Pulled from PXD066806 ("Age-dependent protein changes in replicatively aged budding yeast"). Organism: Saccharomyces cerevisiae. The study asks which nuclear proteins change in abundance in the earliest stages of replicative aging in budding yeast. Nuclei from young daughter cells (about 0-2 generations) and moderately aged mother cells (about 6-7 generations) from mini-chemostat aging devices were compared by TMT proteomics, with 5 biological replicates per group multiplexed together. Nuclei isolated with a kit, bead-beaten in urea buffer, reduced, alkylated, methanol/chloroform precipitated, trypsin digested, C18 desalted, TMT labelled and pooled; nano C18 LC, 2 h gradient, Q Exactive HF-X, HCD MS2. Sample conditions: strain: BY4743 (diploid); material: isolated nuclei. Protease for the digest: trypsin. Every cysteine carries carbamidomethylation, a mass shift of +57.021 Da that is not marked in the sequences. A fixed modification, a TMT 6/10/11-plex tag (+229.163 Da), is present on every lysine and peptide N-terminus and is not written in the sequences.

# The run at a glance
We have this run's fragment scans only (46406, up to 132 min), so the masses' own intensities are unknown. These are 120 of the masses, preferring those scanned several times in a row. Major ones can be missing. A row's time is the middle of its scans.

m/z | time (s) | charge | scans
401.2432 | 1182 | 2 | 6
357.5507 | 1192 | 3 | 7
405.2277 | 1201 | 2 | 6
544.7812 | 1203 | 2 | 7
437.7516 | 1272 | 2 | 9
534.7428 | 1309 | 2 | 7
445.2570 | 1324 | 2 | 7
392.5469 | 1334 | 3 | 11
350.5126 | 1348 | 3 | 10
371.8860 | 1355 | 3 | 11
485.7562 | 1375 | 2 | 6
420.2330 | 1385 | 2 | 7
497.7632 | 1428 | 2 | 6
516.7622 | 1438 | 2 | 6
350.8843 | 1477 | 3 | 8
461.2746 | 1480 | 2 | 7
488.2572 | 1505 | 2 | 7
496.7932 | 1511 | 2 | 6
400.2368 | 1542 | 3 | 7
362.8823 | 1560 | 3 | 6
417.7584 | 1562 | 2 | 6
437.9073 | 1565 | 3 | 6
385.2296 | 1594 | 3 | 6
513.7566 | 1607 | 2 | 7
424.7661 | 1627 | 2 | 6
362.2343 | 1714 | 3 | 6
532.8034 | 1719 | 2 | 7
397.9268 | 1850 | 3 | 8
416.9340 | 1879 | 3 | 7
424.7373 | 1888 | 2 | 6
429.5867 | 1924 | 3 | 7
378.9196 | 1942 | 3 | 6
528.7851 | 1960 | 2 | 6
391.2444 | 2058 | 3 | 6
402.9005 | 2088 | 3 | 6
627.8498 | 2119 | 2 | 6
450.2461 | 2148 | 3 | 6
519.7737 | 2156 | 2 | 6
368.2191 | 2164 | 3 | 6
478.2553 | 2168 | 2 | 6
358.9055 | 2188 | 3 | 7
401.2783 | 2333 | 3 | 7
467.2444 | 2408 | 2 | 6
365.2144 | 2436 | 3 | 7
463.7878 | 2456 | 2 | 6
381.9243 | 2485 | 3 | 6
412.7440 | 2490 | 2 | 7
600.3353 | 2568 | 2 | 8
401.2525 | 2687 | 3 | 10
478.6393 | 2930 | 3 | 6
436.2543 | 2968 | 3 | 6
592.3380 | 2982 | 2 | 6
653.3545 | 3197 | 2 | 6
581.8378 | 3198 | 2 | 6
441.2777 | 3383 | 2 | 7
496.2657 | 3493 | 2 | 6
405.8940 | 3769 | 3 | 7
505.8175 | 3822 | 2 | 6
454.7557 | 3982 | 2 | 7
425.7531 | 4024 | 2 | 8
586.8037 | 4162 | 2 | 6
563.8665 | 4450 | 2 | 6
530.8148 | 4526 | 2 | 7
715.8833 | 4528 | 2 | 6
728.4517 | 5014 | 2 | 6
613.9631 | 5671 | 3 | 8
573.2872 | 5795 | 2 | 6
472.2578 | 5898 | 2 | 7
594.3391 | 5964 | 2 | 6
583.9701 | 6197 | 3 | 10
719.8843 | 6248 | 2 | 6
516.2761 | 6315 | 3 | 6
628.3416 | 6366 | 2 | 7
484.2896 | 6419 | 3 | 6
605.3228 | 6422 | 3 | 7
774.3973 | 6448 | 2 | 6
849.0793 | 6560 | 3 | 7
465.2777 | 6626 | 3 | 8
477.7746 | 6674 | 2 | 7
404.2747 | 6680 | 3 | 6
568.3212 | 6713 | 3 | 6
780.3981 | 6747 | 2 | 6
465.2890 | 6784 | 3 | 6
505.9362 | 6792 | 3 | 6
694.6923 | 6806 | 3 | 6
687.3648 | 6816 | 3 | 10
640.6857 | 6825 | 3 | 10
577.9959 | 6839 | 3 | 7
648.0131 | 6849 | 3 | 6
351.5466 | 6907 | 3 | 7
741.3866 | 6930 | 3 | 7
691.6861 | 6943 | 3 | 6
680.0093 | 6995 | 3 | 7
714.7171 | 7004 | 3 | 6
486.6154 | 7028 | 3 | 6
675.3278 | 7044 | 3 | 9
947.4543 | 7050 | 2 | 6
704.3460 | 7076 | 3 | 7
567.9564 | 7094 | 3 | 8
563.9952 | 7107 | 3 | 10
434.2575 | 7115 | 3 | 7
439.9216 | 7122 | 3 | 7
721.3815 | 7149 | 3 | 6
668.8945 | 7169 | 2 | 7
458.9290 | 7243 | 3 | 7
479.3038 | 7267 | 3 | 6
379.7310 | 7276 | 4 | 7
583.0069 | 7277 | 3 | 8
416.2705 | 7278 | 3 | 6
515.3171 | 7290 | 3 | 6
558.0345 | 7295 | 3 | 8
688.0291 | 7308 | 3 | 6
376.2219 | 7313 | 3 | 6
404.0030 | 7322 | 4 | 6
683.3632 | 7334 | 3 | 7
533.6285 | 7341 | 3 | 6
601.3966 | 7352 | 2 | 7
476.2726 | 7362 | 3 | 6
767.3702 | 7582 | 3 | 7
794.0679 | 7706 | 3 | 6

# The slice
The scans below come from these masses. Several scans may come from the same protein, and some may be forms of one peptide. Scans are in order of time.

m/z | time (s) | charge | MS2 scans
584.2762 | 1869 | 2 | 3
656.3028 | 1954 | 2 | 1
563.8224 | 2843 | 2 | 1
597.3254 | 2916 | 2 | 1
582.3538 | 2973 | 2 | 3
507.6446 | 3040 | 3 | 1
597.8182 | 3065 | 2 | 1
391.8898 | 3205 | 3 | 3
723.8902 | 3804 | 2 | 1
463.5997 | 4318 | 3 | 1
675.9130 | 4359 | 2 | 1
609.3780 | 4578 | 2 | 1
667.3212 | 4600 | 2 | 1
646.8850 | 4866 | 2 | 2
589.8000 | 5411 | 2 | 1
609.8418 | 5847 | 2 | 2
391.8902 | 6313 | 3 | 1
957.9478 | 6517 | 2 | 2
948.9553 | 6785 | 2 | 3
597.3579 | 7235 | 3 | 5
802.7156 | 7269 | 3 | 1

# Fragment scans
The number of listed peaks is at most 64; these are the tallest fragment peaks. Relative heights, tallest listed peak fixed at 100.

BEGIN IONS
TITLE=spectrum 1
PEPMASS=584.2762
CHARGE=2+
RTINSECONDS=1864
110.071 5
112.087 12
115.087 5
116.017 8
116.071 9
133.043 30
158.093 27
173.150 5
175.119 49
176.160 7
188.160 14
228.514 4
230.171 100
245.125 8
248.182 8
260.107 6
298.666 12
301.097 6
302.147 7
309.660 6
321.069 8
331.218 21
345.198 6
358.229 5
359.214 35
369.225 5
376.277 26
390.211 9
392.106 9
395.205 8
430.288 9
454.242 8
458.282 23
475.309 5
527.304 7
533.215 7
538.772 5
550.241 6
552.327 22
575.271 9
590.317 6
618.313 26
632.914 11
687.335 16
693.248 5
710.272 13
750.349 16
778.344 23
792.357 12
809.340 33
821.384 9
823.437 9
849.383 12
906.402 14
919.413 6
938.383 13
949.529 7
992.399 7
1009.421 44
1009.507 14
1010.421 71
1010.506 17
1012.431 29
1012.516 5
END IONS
Peptide: EVCCAGSR
Certainty: confident
Fragment ions: y(1) at 175.12 | y(4) at 390.21 | y(5) at 550.24 | y(6) at 710.27 | y(7) at 809.34 | b(1) at 359.21 | b(2) at 458.28 | b(3) at 618.31 | b(4) at 778.34 | b(5) at 849.38 | b(6) at 906.40 | y(1)-NH3 at 158.09 | y(2)-NH3 at 245.13 | y(3)-NH3 at 302.15 | y(5)-NH3 at 533.22 | y(6)-NH3 at 693.25 | a(1) at 331.22 | a(2) at 430.29 | a(3) at 590.32 | a(4) at 750.35 | a(5) at 821.38 | parent-H2O^2+ at 575.27 | internal CCA at 392.11 | imm R-NH3 at 112.09 | imm C(cam) at 133.04 | whole tag at 230.17

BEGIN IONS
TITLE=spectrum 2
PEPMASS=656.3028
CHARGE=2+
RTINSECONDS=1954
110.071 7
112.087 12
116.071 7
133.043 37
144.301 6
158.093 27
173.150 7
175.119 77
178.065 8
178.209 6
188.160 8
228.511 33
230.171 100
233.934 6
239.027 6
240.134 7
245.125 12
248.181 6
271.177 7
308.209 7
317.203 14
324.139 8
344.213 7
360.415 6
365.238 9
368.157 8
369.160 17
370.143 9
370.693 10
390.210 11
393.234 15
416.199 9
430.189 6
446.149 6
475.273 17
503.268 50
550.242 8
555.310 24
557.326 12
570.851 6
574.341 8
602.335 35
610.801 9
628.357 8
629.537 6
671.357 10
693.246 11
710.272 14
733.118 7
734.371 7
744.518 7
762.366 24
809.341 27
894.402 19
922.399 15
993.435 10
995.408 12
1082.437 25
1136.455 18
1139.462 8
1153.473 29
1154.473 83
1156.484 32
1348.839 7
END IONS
Relative to scan 1, the neutral mass is about 144.05 Da heavier. The peaks in common include scan 1's y(1), y(4), y(5), y(6) and y(7). Moved by the same mass: that scan's b(1) to 503.27 (b(3) here), b(2) to 602.34 (b(4) here), b(3) to 762.37 (b(5) here), b(4) to 922.40 (b(6) here), b(5) to 993.44 (b(7) here).
Peptide: SGEVCCAGSR
Certainty: confident
Fragment ions: y(1) at 175.12 | y(4) at 390.21 | y(5) at 550.24 | y(6) at 710.27 | y(7) at 809.34 | y(9) at 995.41 | b(1) at 317.20 | b(3) at 503.27 | b(4) at 602.34 | b(5) at 762.37 | b(6) at 922.40 | b(7) at 993.44 | y(1)-NH3 at 158.09 | y(2)-NH3 at 245.13 | y(6)-NH3 at 693.25 | a(3) at 475.27 | a(4) at 574.34 | a(5) at 734.37 | a(6) at 894.40 | imm R-NH3 at 112.09 | imm C(cam) at 133.04 | whole tag at 230.17

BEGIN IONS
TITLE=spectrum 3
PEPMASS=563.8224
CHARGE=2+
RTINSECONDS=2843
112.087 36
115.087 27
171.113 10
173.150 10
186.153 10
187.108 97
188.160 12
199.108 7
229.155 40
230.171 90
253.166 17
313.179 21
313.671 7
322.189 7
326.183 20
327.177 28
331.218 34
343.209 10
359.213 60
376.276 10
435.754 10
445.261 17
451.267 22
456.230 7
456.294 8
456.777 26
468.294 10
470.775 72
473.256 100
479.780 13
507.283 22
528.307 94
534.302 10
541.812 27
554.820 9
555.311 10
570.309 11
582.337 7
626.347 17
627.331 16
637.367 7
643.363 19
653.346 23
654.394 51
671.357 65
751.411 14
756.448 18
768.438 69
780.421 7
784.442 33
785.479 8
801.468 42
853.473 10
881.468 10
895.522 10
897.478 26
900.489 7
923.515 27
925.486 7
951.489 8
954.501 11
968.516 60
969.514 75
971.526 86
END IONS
Peptide: ENPTLRPA
Certainty: confident
Fragment ions: y(2) at 187.11 | y(3) at 343.21 | y(4) at 456.29 | y(6) at 654.39 | y(7) at 768.44 | b(1) at 359.21 | b(2) at 473.26 | b(3) at 570.31 | b(4) at 671.36 | b(5) at 784.44 | b(6)^2+ at 470.78 | y(3)-NH3 at 326.18 | y(6)-NH3 at 637.37 | y(7)-NH3 at 751.41 | b(2)-NH3 at 456.23 | b(4)-H2O at 653.35 | b(6)-NH3 at 923.52 | a(1) at 331.22 | a(2) at 445.26 | a(4) at 643.36 | a(5) at 756.45 | parent-H2O^2+ at 554.82 | parent-NH3^2+ at 555.31 | internal PT-CO at 171.11 | internal PT at 199.11 | internal PTLR at 468.29 | imm R-NH3 at 112.09 | whole tag at 230.17

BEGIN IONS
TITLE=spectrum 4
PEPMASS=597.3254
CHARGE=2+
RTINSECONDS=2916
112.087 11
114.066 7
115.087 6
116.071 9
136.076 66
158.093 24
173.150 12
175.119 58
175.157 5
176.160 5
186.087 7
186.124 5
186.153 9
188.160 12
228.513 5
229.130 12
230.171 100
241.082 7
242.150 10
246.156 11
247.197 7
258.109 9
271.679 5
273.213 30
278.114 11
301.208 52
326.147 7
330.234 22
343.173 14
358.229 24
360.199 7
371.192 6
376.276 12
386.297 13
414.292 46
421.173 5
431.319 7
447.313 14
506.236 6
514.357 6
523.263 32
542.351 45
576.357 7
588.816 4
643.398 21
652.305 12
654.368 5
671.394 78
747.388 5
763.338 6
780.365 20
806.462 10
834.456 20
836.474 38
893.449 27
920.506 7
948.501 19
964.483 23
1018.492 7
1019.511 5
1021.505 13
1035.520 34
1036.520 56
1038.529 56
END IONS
Peptide: AIQEYNAR
Certainty: confident
Fragment ions: y(1) at 175.12 | y(2) at 246.16 | y(3) at 360.20 | y(4) at 523.26 | y(5) at 652.31 | y(6) at 780.37 | y(7) at 893.45 | b(1) at 301.21 | b(2) at 414.29 | b(3) at 542.35 | b(4) at 671.39 | b(5) at 834.46 | b(6) at 948.50 | y(1)-NH3 at 158.09 | y(2)-NH3 at 229.13 | y(3)-NH3 at 343.17 | y(4)-NH3 at 506.24 | y(6)-NH3 at 763.34 | b(4)-NH3 at 654.37 | a(1) at 273.21 | a(2) at 386.30 | a(3) at 514.36 | a(4) at 643.40 | a(5) at 806.46 | a(6) at 920.51 | parent-NH3^2+ at 588.82 | internal NA at 186.09 | internal IQ at 242.15 | internal QE at 258.11 | internal YN at 278.11 | internal IQE at 371.19 | internal QEY at 421.17 | imm R-NH3 at 112.09 | imm Y at 136.08 | whole tag at 230.17

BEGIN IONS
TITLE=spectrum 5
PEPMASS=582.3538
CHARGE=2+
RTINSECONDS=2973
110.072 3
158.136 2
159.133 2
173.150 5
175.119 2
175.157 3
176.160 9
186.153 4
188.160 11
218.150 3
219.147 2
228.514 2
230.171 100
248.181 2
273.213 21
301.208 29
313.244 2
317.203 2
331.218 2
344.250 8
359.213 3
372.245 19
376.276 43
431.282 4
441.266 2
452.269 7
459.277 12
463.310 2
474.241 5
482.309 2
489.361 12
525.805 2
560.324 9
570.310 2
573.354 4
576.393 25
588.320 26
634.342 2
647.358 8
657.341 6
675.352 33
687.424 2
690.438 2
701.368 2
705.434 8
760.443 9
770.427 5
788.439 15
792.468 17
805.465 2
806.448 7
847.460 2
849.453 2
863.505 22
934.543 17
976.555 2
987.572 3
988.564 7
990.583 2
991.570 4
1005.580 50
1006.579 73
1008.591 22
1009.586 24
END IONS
Peptide: AASESIK
Certainty: confident
Fragment ions: y(1) at 376.28 | y(2) at 489.36 | y(3) at 576.39 | y(4) at 705.43 | y(5) at 792.47 | y(6) at 863.51 | b(1) at 301.21 | b(2) at 372.25 | b(3) at 459.28 | b(4) at 588.32 | b(5) at 675.35 | b(6) at 788.44 | y(4)-H2O at 687.42 | b(3)-H2O at 441.27 | b(4)-H2O at 570.31 | b(5)-H2O at 657.34 | b(6)-H2O at 770.43 | a(1) at 273.21 | a(2) at 344.25 | a(3) at 431.28 | a(4) at 560.32 | a(5) at 647.36 | a(6) at 760.44 | parent-H2O^2+ at 573.35 | whole tag at 230.17

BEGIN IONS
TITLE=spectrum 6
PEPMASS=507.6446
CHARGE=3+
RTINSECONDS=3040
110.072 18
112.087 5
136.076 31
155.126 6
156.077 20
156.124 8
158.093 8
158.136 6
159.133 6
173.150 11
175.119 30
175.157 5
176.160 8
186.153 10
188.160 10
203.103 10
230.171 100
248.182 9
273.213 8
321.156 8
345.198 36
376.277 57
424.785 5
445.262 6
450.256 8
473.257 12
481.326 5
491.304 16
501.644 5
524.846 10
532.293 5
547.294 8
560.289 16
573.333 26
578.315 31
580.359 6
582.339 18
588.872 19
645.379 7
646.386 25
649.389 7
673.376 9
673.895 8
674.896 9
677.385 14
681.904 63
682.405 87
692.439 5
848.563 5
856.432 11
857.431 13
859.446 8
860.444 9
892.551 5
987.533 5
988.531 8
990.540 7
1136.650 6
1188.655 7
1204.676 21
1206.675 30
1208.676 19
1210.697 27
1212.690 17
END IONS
Peptide: DQSIKDK
Certainty: confident
Fragment ions: y(1) at 376.28 | y(2) at 491.30 | y(3) at 848.56 | y(3)^2+ at 424.79 | y(4)^2+ at 481.33 | y(5)^2+ at 524.85 | y(6)^2+ at 588.87 | b(1) at 345.20 | b(2) at 473.26 | b(3) at 560.29 | b(4) at 673.38 | b(6)^2+ at 573.33 | y(6)-NH3^2+ at 580.36 | a(2) at 445.26 | a(3) at 532.29 | a(4) at 645.38 | parent-H2O^3+ at 501.64 | whole tag at 230.17

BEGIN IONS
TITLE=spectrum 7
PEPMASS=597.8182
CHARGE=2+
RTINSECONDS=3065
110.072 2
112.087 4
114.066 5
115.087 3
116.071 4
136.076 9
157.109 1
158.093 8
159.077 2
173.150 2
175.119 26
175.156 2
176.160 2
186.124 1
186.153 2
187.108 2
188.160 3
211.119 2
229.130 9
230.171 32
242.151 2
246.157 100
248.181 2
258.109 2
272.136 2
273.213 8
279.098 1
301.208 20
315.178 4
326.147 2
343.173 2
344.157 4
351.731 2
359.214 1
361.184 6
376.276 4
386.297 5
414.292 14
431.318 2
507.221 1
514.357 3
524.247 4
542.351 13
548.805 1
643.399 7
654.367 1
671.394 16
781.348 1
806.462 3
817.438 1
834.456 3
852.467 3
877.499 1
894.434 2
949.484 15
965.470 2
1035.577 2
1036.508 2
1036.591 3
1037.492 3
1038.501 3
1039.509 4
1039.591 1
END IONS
Against scan 4, the neutral mass is about 0.99 Da heavier. Shared peaks include scan 4's b(1), b(2), b(3), b(4), b(5), y(1) and y(2). Shifted by that mass: scan 4's b(6) to 949.48, y(3) to 361.18, y(4) to 524.25, y(6) to 781.35, y(7) to 894.43.
Peptide: AIQEYN(deam)AR
Certainty: confident
Fragment ions: y(1) at 175.12 | y(2) at 246.16 | y(3) at 361.18 | y(4) at 524.25 | y(6) at 781.35 | y(7) at 894.43 | b(1) at 301.21 | b(2) at 414.29 | b(3) at 542.35 | b(4) at 671.39 | b(5) at 834.46 | b(6) at 949.48 | y(1)-H2O at 157.11 | y(1)-NH3 at 158.09 | y(2)-NH3 at 229.13 | y(3)-H2O at 343.17 | y(3)-NH3 at 344.16 | y(4)-NH3 at 507.22 | b(4)-NH3 at 654.37 | b(5)-NH3 at 817.44 | a(1) at 273.21 | a(2) at 386.30 | a(3) at 514.36 | a(4) at 643.40 | a(5) at 806.46 | internal IQ at 242.15 | internal QE at 258.11 | internal YN(deam) at 279.10 | imm R-NH3 at 112.09 | imm Y at 136.08 | whole tag at 230.17

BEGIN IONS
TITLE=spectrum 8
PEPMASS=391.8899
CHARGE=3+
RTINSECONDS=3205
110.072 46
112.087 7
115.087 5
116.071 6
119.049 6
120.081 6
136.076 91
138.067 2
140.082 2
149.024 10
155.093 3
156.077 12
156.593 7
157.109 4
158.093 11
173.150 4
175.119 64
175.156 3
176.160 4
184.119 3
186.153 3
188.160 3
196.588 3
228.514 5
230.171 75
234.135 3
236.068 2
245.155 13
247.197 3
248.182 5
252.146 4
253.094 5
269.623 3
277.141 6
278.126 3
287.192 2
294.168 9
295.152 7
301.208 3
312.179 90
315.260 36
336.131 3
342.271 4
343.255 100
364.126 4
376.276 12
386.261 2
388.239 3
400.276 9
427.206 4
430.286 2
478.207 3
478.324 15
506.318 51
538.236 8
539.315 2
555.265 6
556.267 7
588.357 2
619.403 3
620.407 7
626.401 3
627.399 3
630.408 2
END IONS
Peptide: LYLQDHR
Certainty: confident
Fragment ions: y(1) at 175.12 | y(2) at 312.18 | y(2)^2+ at 156.59 | y(3) at 427.21 | y(4) at 555.27 | b(1) at 343.26 | b(2) at 506.32 | b(3) at 619.40 | y(1)-H2O at 157.11 | y(1)-NH3 at 158.09 | y(2)-H2O at 294.17 | y(2)-NH3 at 295.15 | y(4)-NH3 at 538.24 | y(4)-NH3^2+ at 269.62 | a(1) at 315.26 | a(2) at 478.32 | internal DH at 253.09 | imm H at 110.07 | imm R-NH3 at 112.09 | imm Y at 136.08 | whole tag at 230.17

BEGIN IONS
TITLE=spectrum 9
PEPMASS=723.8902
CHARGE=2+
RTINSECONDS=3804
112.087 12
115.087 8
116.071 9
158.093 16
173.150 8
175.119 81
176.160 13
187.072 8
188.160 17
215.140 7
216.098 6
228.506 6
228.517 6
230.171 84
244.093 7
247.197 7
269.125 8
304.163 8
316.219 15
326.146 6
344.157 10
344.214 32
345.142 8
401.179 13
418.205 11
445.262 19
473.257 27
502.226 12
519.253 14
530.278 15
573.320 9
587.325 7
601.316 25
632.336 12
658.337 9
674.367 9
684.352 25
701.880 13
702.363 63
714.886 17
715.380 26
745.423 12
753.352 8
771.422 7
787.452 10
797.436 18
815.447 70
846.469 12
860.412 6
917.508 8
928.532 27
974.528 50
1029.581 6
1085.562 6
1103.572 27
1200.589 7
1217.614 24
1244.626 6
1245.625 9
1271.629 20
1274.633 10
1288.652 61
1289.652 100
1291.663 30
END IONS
Peptide: NEGATLITGGER
Certainty: confident
Fragment ions: y(1) at 175.12 | y(2) at 304.16 | y(4) at 418.21 | y(5) at 519.25 | y(6) at 632.34 | y(7) at 745.42 | y(8) at 846.47 | y(9) at 917.51 | y(10) at 974.53 | y(11) at 1103.57 | b(1) at 344.21 | b(2) at 473.26 | b(3) at 530.28 | b(4) at 601.32 | b(5) at 702.36 | b(6) at 815.45 | b(7) at 928.53 | b(8) at 1029.58 | y(1)-NH3 at 158.09 | y(3)-NH3 at 344.16 | y(4)-NH3 at 401.18 | y(5)-NH3 at 502.23 | y(11)-H2O at 1085.56 | b(5)-H2O at 684.35 | b(6)-H2O at 797.44 | a(1) at 316.22 | a(2) at 445.26 | a(4) at 573.32 | a(5) at 674.37 | a(6) at 787.45 | parent-H2O^2+ at 714.89 | parent-NH3^2+ at 715.38 | internal EG at 187.07 | internal TL at 215.14 | internal TGG at 216.10 | internal GGE at 244.09 | internal TGGE at 345.14 | imm R-NH3 at 112.09 | whole tag at 230.17

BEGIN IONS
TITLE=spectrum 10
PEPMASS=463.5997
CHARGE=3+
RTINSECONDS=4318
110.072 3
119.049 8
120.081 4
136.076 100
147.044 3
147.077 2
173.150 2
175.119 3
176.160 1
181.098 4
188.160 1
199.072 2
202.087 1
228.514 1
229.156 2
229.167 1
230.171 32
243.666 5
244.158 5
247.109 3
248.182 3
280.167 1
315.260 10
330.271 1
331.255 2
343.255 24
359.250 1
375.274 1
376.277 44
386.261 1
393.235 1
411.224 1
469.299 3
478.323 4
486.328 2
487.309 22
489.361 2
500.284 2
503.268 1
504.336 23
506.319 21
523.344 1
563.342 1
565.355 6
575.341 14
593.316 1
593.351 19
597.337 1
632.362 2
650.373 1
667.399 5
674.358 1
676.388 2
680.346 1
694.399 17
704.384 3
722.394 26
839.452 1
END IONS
Peptide: LYSEYQK
Certainty: confident
Fragment ions: y(1) at 376.28 | y(2) at 504.34 | y(3) at 667.40 | b(1) at 343.26 | b(2) at 506.32 | b(3) at 593.35 | b(4) at 722.39 | y(1)-NH3 at 359.25 | y(2)-H2O at 486.33 | y(2)-NH3 at 487.31 | y(2)-NH3^2+ at 244.16 | y(3)-NH3 at 650.37 | b(3)-H2O at 575.34 | b(4)-H2O at 704.38 | a(1) at 315.26 | a(2) at 478.32 | a(3) at 565.36 | a(4) at 694.40 | imm Y at 136.08 | whole tag at 230.17

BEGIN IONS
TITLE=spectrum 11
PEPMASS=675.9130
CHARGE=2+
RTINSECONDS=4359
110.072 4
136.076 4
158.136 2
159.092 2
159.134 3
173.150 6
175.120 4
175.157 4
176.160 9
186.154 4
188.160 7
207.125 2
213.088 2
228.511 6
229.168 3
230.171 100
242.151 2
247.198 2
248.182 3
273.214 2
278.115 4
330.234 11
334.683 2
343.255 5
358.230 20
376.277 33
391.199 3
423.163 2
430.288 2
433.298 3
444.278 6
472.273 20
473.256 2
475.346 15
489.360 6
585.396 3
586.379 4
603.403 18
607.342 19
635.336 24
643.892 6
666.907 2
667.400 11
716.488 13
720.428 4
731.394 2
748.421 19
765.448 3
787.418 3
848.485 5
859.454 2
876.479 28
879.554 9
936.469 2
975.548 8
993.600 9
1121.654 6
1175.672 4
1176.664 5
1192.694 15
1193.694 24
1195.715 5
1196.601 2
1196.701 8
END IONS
Peptide: QNYLQVK
Certainty: confident
Fragment ions: y(1) at 376.28 | y(2) at 475.35 | y(3) at 603.40 | y(4) at 716.49 | y(5) at 879.55 | y(6) at 993.60 | b(1) at 358.23 | b(2) at 472.27 | b(3) at 635.34 | b(4) at 748.42 | b(5) at 876.48 | b(6) at 975.55 | y(3)-H2O at 585.40 | y(3)-NH3 at 586.38 | b(4)-NH3 at 731.39 | b(5)-NH3 at 859.45 | a(1) at 330.23 | a(2) at 444.28 | a(3) at 607.34 | a(4) at 720.43 | a(5) at 848.49 | parent-H2O^2+ at 666.91 | parent-NH3^2+ at 667.40 | internal LQ at 242.15 | internal NY at 278.12 | internal NYL at 391.20 | imm Y at 136.08 | whole tag at 230.17

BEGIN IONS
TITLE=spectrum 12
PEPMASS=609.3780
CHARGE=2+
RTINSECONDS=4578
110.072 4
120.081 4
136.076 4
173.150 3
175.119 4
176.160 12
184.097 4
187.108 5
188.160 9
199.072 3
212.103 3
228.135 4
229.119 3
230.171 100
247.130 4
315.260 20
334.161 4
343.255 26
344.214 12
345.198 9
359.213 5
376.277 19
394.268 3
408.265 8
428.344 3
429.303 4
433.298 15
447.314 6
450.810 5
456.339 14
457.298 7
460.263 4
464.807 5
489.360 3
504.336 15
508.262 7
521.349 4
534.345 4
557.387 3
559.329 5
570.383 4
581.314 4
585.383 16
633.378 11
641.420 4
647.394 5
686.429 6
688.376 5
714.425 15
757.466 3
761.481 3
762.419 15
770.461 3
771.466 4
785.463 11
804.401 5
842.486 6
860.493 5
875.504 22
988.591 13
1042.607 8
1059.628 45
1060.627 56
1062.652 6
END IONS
Peptide: LLEEAGK
Certainty: tentative
Next best: IIEEAGK [tentative]
The I/L forms fit the peaks equally well.
Fragment ions for the first candidate: y(1) at 376.28 | y(2) at 433.30 | y(3) at 504.34 | y(4) at 633.38 | y(5) at 762.42 | y(6) at 875.50 | b(1) at 343.26 | b(2) at 456.34 | b(3) at 585.38 | b(4) at 714.43 | b(5) at 785.46 | b(6) at 842.49 | a(1) at 315.26 | a(2) at 428.34 | a(3) at 557.39 | a(4) at 686.43 | a(5) at 757.47 | whole tag at 230.17

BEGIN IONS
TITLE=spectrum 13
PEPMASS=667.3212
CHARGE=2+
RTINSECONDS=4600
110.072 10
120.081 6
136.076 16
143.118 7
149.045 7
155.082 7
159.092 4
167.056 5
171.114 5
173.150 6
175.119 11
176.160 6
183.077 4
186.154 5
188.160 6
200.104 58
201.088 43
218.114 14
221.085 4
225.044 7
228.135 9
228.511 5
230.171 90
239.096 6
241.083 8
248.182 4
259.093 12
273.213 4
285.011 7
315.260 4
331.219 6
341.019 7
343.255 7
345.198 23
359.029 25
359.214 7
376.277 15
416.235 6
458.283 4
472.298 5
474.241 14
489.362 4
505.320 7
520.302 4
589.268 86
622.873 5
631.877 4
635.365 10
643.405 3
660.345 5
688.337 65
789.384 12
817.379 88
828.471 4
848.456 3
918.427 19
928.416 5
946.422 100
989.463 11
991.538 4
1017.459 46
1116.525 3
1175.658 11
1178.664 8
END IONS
Peptide: EDDVEEAVQA
Certainty: confident
Fragment ions: y(2) at 218.11 | b(1) at 359.21 | b(2) at 474.24 | b(3) at 589.27 | b(4) at 688.34 | b(5) at 817.38 | b(6) at 946.42 | b(7) at 1017.46 | b(8) at 1116.53 | y(2)-H2O at 200.10 | y(2)-NH3 at 201.09 | b(6)-H2O at 928.42 | a(1) at 331.22 | a(4) at 660.35 | a(5) at 789.38 | a(6) at 918.43 | a(7) at 989.46 | internal AV-CO at 143.12 | internal AV at 171.11 | internal VQ at 228.14 | internal EE-H2O at 241.08 | internal EE at 259.09 | whole tag at 230.17

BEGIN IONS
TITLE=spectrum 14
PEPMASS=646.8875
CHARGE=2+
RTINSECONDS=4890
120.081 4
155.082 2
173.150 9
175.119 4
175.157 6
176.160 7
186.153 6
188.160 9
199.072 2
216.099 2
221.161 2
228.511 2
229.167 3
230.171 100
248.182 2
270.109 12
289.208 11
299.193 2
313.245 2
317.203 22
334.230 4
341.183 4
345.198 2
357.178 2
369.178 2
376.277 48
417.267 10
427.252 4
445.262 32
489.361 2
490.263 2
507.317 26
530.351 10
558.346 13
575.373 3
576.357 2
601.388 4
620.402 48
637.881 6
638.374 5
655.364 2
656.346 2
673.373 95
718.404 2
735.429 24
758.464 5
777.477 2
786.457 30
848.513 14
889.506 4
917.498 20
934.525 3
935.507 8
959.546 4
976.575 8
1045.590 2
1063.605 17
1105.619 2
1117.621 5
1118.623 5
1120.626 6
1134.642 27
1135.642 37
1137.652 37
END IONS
Peptide: SQLDLMK
Certainty: confident
Fragment ions: y(1) at 376.28 | y(2) at 507.32 | y(3) at 620.40 | y(4) at 735.43 | y(5) at 848.51 | y(6) at 976.58 | b(1) at 317.20 | b(2) at 445.26 | b(3) at 558.35 | b(4) at 673.37 | b(5) at 786.46 | b(6) at 917.50 | y(4)-NH3 at 718.40 | y(6)-NH3 at 959.55 | b(2)-H2O at 427.25 | b(4)-H2O at 655.36 | b(4)-NH3 at 656.35 | a(1) at 289.21 | a(2) at 417.27 | a(3) at 530.35 | a(5) at 758.46 | a(6) at 889.51 | parent-H2O^2+ at 637.88 | parent-NH3^2+ at 638.37 | internal QLD at 357.18 | whole tag at 230.17

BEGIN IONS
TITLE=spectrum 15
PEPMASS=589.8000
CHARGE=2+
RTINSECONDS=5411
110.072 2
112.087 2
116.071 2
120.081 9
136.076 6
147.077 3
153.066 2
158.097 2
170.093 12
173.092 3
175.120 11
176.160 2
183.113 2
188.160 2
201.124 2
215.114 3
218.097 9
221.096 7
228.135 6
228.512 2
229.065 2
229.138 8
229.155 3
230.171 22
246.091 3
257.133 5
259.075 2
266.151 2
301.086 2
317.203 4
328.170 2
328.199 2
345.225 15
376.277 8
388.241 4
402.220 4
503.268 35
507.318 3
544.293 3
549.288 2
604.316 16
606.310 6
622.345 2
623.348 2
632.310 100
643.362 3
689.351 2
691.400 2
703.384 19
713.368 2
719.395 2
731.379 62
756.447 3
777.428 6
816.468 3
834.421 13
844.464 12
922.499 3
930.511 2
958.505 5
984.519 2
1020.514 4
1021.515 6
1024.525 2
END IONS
Peptide: SADEVINMA
Certainty: confident
Fragment ions: y(2) at 221.10 | b(1) at 317.20 | b(2) at 388.24 | b(3) at 503.27 | b(4) at 632.31 | b(5) at 731.38 | b(6) at 844.46 | b(7) at 958.51 | b(5)-H2O at 713.37 | a(4) at 604.32 | a(5) at 703.38 | a(6) at 816.47 | a(7) at 930.51 | internal NM-CO at 218.10 | internal IN at 228.14 | internal NM at 246.09 | whole tag at 230.17

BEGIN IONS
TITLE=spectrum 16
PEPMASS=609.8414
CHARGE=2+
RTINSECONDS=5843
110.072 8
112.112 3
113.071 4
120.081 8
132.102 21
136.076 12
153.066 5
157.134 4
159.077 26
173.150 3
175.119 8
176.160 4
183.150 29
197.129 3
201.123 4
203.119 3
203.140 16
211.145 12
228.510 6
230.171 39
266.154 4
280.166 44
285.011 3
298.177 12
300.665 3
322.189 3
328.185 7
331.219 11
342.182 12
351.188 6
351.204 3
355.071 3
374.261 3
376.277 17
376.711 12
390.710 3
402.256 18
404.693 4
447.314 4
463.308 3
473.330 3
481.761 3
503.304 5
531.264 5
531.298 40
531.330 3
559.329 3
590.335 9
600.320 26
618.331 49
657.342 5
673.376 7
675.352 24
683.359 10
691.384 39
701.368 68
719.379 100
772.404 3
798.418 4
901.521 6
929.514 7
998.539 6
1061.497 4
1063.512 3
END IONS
Peptide: TAESTPLSAL
Certainty: confident
Fragment ions: y(1) at 132.10 | y(2) at 203.14 | b(1) at 331.22 | b(2) at 402.26 | b(3) at 531.30 | b(4) at 618.33 | b(5) at 719.38 | b(7) at 929.51 | b(4)-H2O at 600.32 | b(5)-H2O at 701.37 | b(6)-H2O at 798.42 | b(8)-H2O at 998.54 | a(2) at 374.26 | a(3) at 503.30 | a(4) at 590.34 | a(5) at 691.38 | a(7) at 901.52 | internal SA at 159.08 | internal PL-CO at 183.15 | internal LS at 201.12 | internal PL at 211.15 | internal PLS-H2O at 280.17 | internal PLS at 298.18 | whole tag at 230.17

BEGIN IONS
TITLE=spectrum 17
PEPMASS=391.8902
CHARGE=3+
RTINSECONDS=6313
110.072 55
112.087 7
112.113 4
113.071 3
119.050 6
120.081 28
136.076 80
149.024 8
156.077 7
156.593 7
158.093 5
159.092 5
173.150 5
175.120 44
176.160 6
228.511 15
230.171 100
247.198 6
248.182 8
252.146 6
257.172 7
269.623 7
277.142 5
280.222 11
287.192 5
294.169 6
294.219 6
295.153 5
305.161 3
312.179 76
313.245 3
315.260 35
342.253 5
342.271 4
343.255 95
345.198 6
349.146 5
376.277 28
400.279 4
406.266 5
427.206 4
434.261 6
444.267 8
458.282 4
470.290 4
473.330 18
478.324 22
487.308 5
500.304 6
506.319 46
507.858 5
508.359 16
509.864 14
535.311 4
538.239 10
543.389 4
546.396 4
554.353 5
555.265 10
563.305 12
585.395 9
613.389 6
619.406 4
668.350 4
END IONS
Same precursor as scan 8, but 52 min later. Recurring here: that scan's b(1), b(2), b(3), y(1), y(2), y(2)^2+, y(3) and y(4).
Peptide: LYLQDHR
Certainty: confident
Fragment ions: y(1) at 175.12 | y(2) at 312.18 | y(2)^2+ at 156.59 | y(3) at 427.21 | y(4) at 555.27 | y(5) at 668.35 | b(1) at 343.26 | b(2) at 506.32 | b(3) at 619.41 | y(1)-NH3 at 158.09 | y(2)-H2O at 294.17 | y(2)-NH3 at 295.15 | y(4)-NH3 at 538.24 | y(4)-NH3^2+ at 269.62 | a(1) at 315.26 | a(2) at 478.32 | imm H at 110.07 | imm R-NH3 at 112.09 | imm Y at 136.08 | whole tag at 230.17

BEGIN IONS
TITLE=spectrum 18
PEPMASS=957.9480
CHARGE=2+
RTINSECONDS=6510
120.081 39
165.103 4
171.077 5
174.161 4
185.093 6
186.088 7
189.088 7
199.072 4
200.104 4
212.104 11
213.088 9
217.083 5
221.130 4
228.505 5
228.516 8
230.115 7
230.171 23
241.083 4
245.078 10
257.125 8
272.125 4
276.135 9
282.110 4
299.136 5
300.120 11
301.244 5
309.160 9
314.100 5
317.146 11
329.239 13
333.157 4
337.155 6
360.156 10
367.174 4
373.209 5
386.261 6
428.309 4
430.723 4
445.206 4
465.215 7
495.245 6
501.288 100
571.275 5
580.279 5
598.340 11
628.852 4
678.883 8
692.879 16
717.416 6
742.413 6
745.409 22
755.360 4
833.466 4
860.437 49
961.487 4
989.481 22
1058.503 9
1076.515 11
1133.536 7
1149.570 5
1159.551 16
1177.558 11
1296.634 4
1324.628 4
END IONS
Peptide: VGDPFDESTFQGAQTS
Certainty: confident
Fragment ions: b(1) at 329.24 | b(2) at 386.26 | b(3) at 501.29 | b(4) at 598.34 | b(5) at 745.41 | b(6) at 860.44 | b(7) at 989.48 | b(8) at 1076.52 | b(9) at 1177.56 | b(10) at 1324.63 | y(2)-H2O at 189.09 | y(3)-H2O at 317.15 | y(5)-H2O at 445.21 | b(8)-H2O at 1058.50 | b(9)-H2O at 1159.55 | a(1) at 301.24 | a(5) at 717.42 | a(7) at 961.49 | a(9) at 1149.57 | a(10) at 1296.63 | internal DP-CO at 185.09 | internal QG at 186.09 | internal ES-H2O at 199.07 | internal AQ at 200.10 | internal QT-H2O at 212.10 | internal DP at 213.09 | internal ES at 217.08 | internal QT at 230.12 | internal DE at 245.08 | internal QGA at 257.13 | internal FQ at 276.14 | internal FQG at 333.16 | internal DPF at 360.16 | imm F at 120.08 | whole tag at 230.17

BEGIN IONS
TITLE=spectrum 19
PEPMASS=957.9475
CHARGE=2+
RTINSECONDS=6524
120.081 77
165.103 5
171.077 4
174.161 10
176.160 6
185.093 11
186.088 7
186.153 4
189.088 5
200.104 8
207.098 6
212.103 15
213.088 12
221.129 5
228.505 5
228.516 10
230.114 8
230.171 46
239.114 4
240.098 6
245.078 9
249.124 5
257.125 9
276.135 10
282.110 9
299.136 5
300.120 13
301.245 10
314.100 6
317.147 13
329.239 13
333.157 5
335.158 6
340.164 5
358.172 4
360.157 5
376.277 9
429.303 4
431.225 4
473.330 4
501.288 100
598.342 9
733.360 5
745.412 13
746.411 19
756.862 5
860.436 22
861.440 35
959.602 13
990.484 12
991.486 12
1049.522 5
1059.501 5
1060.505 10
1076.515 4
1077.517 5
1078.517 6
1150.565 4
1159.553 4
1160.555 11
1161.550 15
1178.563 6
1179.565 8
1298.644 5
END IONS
Same precursor as scan 18 and at about the same time. The peaks in common include scan 18's b(1), b(3), b(4), b(5), b(6) and b(8).
Peptide: VGDPFDESTFQGAQTS
Certainty: confident
Fragment ions: y(2) at 207.10 | y(3) at 335.16 | b(1) at 329.24 | b(3) at 501.29 | b(4) at 598.34 | b(5) at 745.41 | b(6) at 860.44 | b(8) at 1076.52 | y(2)-H2O at 189.09 | y(3)-H2O at 317.15 | b(9)-H2O at 1159.55 | a(1) at 301.25 | internal QGA at 257.13 | internal FQG at 333.16 | internal GAQT at 358.17 | internal DPF at 360.16 | imm F at 120.08 | whole tag at 230.17 | b(8) iso1 at 1077.52 | b(8) iso2 at 1078.52

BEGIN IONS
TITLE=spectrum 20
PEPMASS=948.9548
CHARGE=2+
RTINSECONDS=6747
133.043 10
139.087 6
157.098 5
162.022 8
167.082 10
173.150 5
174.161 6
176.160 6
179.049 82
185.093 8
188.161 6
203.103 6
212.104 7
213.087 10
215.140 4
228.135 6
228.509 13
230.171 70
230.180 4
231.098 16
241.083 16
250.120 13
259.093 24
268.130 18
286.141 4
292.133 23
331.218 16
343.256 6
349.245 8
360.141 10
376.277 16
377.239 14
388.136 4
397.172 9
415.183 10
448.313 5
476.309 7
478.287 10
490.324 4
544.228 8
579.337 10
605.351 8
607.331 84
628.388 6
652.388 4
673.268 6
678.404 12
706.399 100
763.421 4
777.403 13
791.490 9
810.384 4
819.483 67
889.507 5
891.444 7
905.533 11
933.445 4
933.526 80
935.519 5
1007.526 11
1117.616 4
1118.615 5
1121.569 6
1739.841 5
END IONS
Peptide: TFEVINPSTEEEIC
Certainty: confident
Fragment ions: y(1) at 179.05 | y(2) at 292.13 | b(1) at 331.22 | b(2) at 478.29 | b(3) at 607.33 | b(4) at 706.40 | b(5) at 819.48 | b(6) at 933.53 | b(8) at 1117.62 | a(3) at 579.34 | a(4) at 678.40 | a(5) at 791.49 | a(6) at 905.53 | internal PS-CO at 157.10 | internal PS-H2O at 167.08 | internal PS at 185.09 | internal TE-CO at 203.10 | internal NP at 212.10 | internal TE-H2O at 213.09 | internal IN at 228.14 | internal TE at 231.10 | internal EE-H2O at 241.08 | internal EE at 259.09 | internal PST-H2O at 268.13 | internal PST at 286.14 | internal TEE at 360.14 | internal EEE at 388.14 | internal PSTE at 415.18 | internal PSTEE at 544.23 | internal PSTEEE at 673.27 | imm C(cam) at 133.04 | whole tag at 230.17 | b(8) iso1 at 1118.62

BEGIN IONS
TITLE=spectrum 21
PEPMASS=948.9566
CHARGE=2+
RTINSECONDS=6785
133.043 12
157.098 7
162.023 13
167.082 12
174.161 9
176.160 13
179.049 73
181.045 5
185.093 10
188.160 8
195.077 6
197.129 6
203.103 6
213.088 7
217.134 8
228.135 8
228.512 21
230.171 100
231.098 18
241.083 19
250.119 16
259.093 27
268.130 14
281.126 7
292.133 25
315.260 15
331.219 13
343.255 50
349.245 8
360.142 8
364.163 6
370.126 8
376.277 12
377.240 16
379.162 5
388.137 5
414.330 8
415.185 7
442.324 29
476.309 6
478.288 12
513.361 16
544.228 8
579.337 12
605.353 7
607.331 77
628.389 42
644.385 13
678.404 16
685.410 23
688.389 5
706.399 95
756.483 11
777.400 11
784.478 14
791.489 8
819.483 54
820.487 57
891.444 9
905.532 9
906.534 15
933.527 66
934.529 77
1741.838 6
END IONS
The same precursor as scan 20. The peaks in common include that scan's b(1), b(2), b(3), b(4), b(5), b(6), y(1) and y(2).
Peptide: TFEVINPSTEEEIC
Certainty: confident
Fragment ions: y(1) at 179.05 | y(2) at 292.13 | b(1) at 331.22 | b(2) at 478.29 | b(3) at 607.33 | b(4) at 706.40 | b(5) at 819.48 | b(6) at 933.53 | b(4)-H2O at 688.39 | a(3) at 579.34 | a(4) at 678.40 | a(5) at 791.49 | a(6) at 905.53 | internal TEE at 360.14 | internal EEE-H2O at 370.13 | internal EEE at 388.14 | internal PSTE at 415.19 | internal PSTEE at 544.23 | imm C(cam) at 133.04 | whole tag at 230.17 | b(5) iso1 at 820.49 | b(6) iso1 at 934.53

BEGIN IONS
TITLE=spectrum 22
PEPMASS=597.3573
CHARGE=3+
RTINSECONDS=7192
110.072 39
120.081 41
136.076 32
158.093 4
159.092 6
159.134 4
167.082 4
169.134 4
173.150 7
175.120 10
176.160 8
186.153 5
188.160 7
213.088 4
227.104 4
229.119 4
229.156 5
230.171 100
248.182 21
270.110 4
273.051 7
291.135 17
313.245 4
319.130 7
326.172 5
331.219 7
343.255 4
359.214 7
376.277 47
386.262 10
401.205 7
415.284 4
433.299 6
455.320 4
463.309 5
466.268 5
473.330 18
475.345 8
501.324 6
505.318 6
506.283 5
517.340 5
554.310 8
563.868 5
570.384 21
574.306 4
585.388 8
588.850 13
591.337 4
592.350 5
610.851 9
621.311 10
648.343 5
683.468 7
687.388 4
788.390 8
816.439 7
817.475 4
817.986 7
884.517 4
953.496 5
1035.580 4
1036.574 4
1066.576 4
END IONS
Peptide: EFDEKLPPK
Certainty: confident
Fragment ions: y(1) at 376.28 | y(2) at 473.33 | y(3) at 570.38 | y(4) at 683.47 | y(6)^2+ at 585.39 | b(1) at 359.21 | b(2) at 506.28 | b(3) at 621.31 | b(5)^2+ at 554.31 | b(6)^2+ at 610.85 | y(2)-H2O at 455.32 | a(1) at 331.22 | imm F at 120.08 | whole tag at 230.17

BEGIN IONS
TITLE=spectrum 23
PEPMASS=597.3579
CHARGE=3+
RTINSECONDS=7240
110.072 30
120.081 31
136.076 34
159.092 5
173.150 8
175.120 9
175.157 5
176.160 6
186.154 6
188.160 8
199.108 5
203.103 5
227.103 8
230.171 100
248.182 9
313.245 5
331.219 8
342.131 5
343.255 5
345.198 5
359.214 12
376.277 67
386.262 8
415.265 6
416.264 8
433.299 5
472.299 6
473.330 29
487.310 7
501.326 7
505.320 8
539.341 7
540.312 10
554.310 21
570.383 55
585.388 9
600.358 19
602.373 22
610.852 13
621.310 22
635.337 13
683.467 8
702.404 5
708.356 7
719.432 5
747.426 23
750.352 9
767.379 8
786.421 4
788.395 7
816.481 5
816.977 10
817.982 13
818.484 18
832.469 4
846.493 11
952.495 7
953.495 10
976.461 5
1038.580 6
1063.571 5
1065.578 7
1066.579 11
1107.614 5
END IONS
The same precursor as scan 22. Shared peaks include scan 22's b(3), b(5)^2+, b(6)^2+, y(1), y(2), y(3), y(4) and y(6)^2+.
Peptide: EFDEKLPPK
Certainty: confident
Fragment ions: y(1) at 376.28 | y(2) at 473.33 | y(3) at 570.38 | y(4) at 683.47 | y(6)^2+ at 585.39 | b(1) at 359.21 | b(3) at 621.31 | b(4) at 750.35 | b(5) at 1107.61 | b(5)^2+ at 554.31 | b(6)^2+ at 610.85 | a(1) at 331.22 | imm F at 120.08 | whole tag at 230.17

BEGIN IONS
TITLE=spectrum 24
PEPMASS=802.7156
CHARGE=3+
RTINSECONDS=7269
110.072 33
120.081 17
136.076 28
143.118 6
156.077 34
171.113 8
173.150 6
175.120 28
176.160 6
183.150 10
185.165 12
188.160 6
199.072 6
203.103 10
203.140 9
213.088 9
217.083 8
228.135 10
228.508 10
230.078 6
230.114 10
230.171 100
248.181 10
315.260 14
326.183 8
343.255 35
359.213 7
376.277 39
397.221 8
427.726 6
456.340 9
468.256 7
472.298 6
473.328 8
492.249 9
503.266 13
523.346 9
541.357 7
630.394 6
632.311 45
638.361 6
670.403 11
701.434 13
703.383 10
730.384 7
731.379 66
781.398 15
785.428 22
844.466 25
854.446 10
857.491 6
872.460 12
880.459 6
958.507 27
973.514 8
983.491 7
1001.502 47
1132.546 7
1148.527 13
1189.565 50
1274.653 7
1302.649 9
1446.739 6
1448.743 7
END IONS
Relative to scan 15, the neutral mass is about 1227.54 Da heavier. The peaks in common include that scan's b(3), b(4), b(5), b(6) and b(7).
Peptide: SADEVINMANDSEYGLAAGIH
Certainty: confident
Fragment ions: y(1) at 156.08 | y(3) at 326.18 | y(4) at 397.22 | y(5) at 468.26 | y(7) at 638.36 | b(3) at 503.27 | b(4) at 632.31 | b(5) at 731.38 | b(6) at 844.47 | b(7) at 958.51 | a(5) at 703.38 | imm H at 110.07 | imm Y at 136.08 | whole tag at 230.17

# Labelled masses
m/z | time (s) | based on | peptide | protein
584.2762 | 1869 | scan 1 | EVCCAGSR | ALD4 (or a close relative)
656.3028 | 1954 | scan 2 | SGEVCCAGSR | ALD4 (or a close relative)
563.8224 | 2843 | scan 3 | ENPTLRPA | ABF2
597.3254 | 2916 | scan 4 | AIQEYNAR | ABF2
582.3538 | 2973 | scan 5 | AASESIK | ALD4
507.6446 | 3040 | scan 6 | DQSIKDK | ABF2
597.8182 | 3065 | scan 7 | AIQEYN(deam)AR | ABF2
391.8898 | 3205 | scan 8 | LYLQDHR | ABF2
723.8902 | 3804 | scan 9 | NEGATLITGGER | ALD4
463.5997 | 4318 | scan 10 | LYSEYQK | ABF2
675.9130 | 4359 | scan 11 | QNYLQVK | ALD4
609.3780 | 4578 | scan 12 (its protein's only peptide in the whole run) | LLEEAGK (I or L uncertain) | GLG1 (or a close relative) (rests on one peptide)
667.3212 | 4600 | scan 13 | EDDVEEAVQA | ALD4
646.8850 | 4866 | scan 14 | SQLDLMK | ABF2
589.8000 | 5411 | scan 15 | SADEVINMA | ALD4
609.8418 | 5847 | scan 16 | TAESTPLSAL | ALD4
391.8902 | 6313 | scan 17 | LYLQDHR | ABF2
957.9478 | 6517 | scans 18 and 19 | VGDPFDESTFQGAQTS | ALD4
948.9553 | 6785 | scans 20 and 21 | TFEVINPSTEEEIC | ALD4
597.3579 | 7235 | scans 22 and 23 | EFDEKLPPK | ABF2
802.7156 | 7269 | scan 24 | SADEVINMANDSEYGLAAGIH | ALD4

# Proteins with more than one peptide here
- Scans 1, 2, 5, 9, 11, 13, 15, 16, 18, 19, 20, 21 and 24: 11 peptides of Potassium-activated aldehyde dehydrogenase, mitochondrial (ALD4, P46367). These scans cover residues 61-74, 81-90, 216-225, 320-329, 346-368, 384-395, 434-454 and 505-511 of its 519 residues. 2 of the peptides could also come from a close relative.
- Scans 3, 4, 6, 7, 8, 10, 14, 17, 22 and 23: 7 peptides of ARS-binding factor 2, mitochondrial (ABF2, Q02486). These scans cover residues 52-58, 64-71, 99-105, 109-117, 142-148, 158-164 and 172-179 of its 183 residues.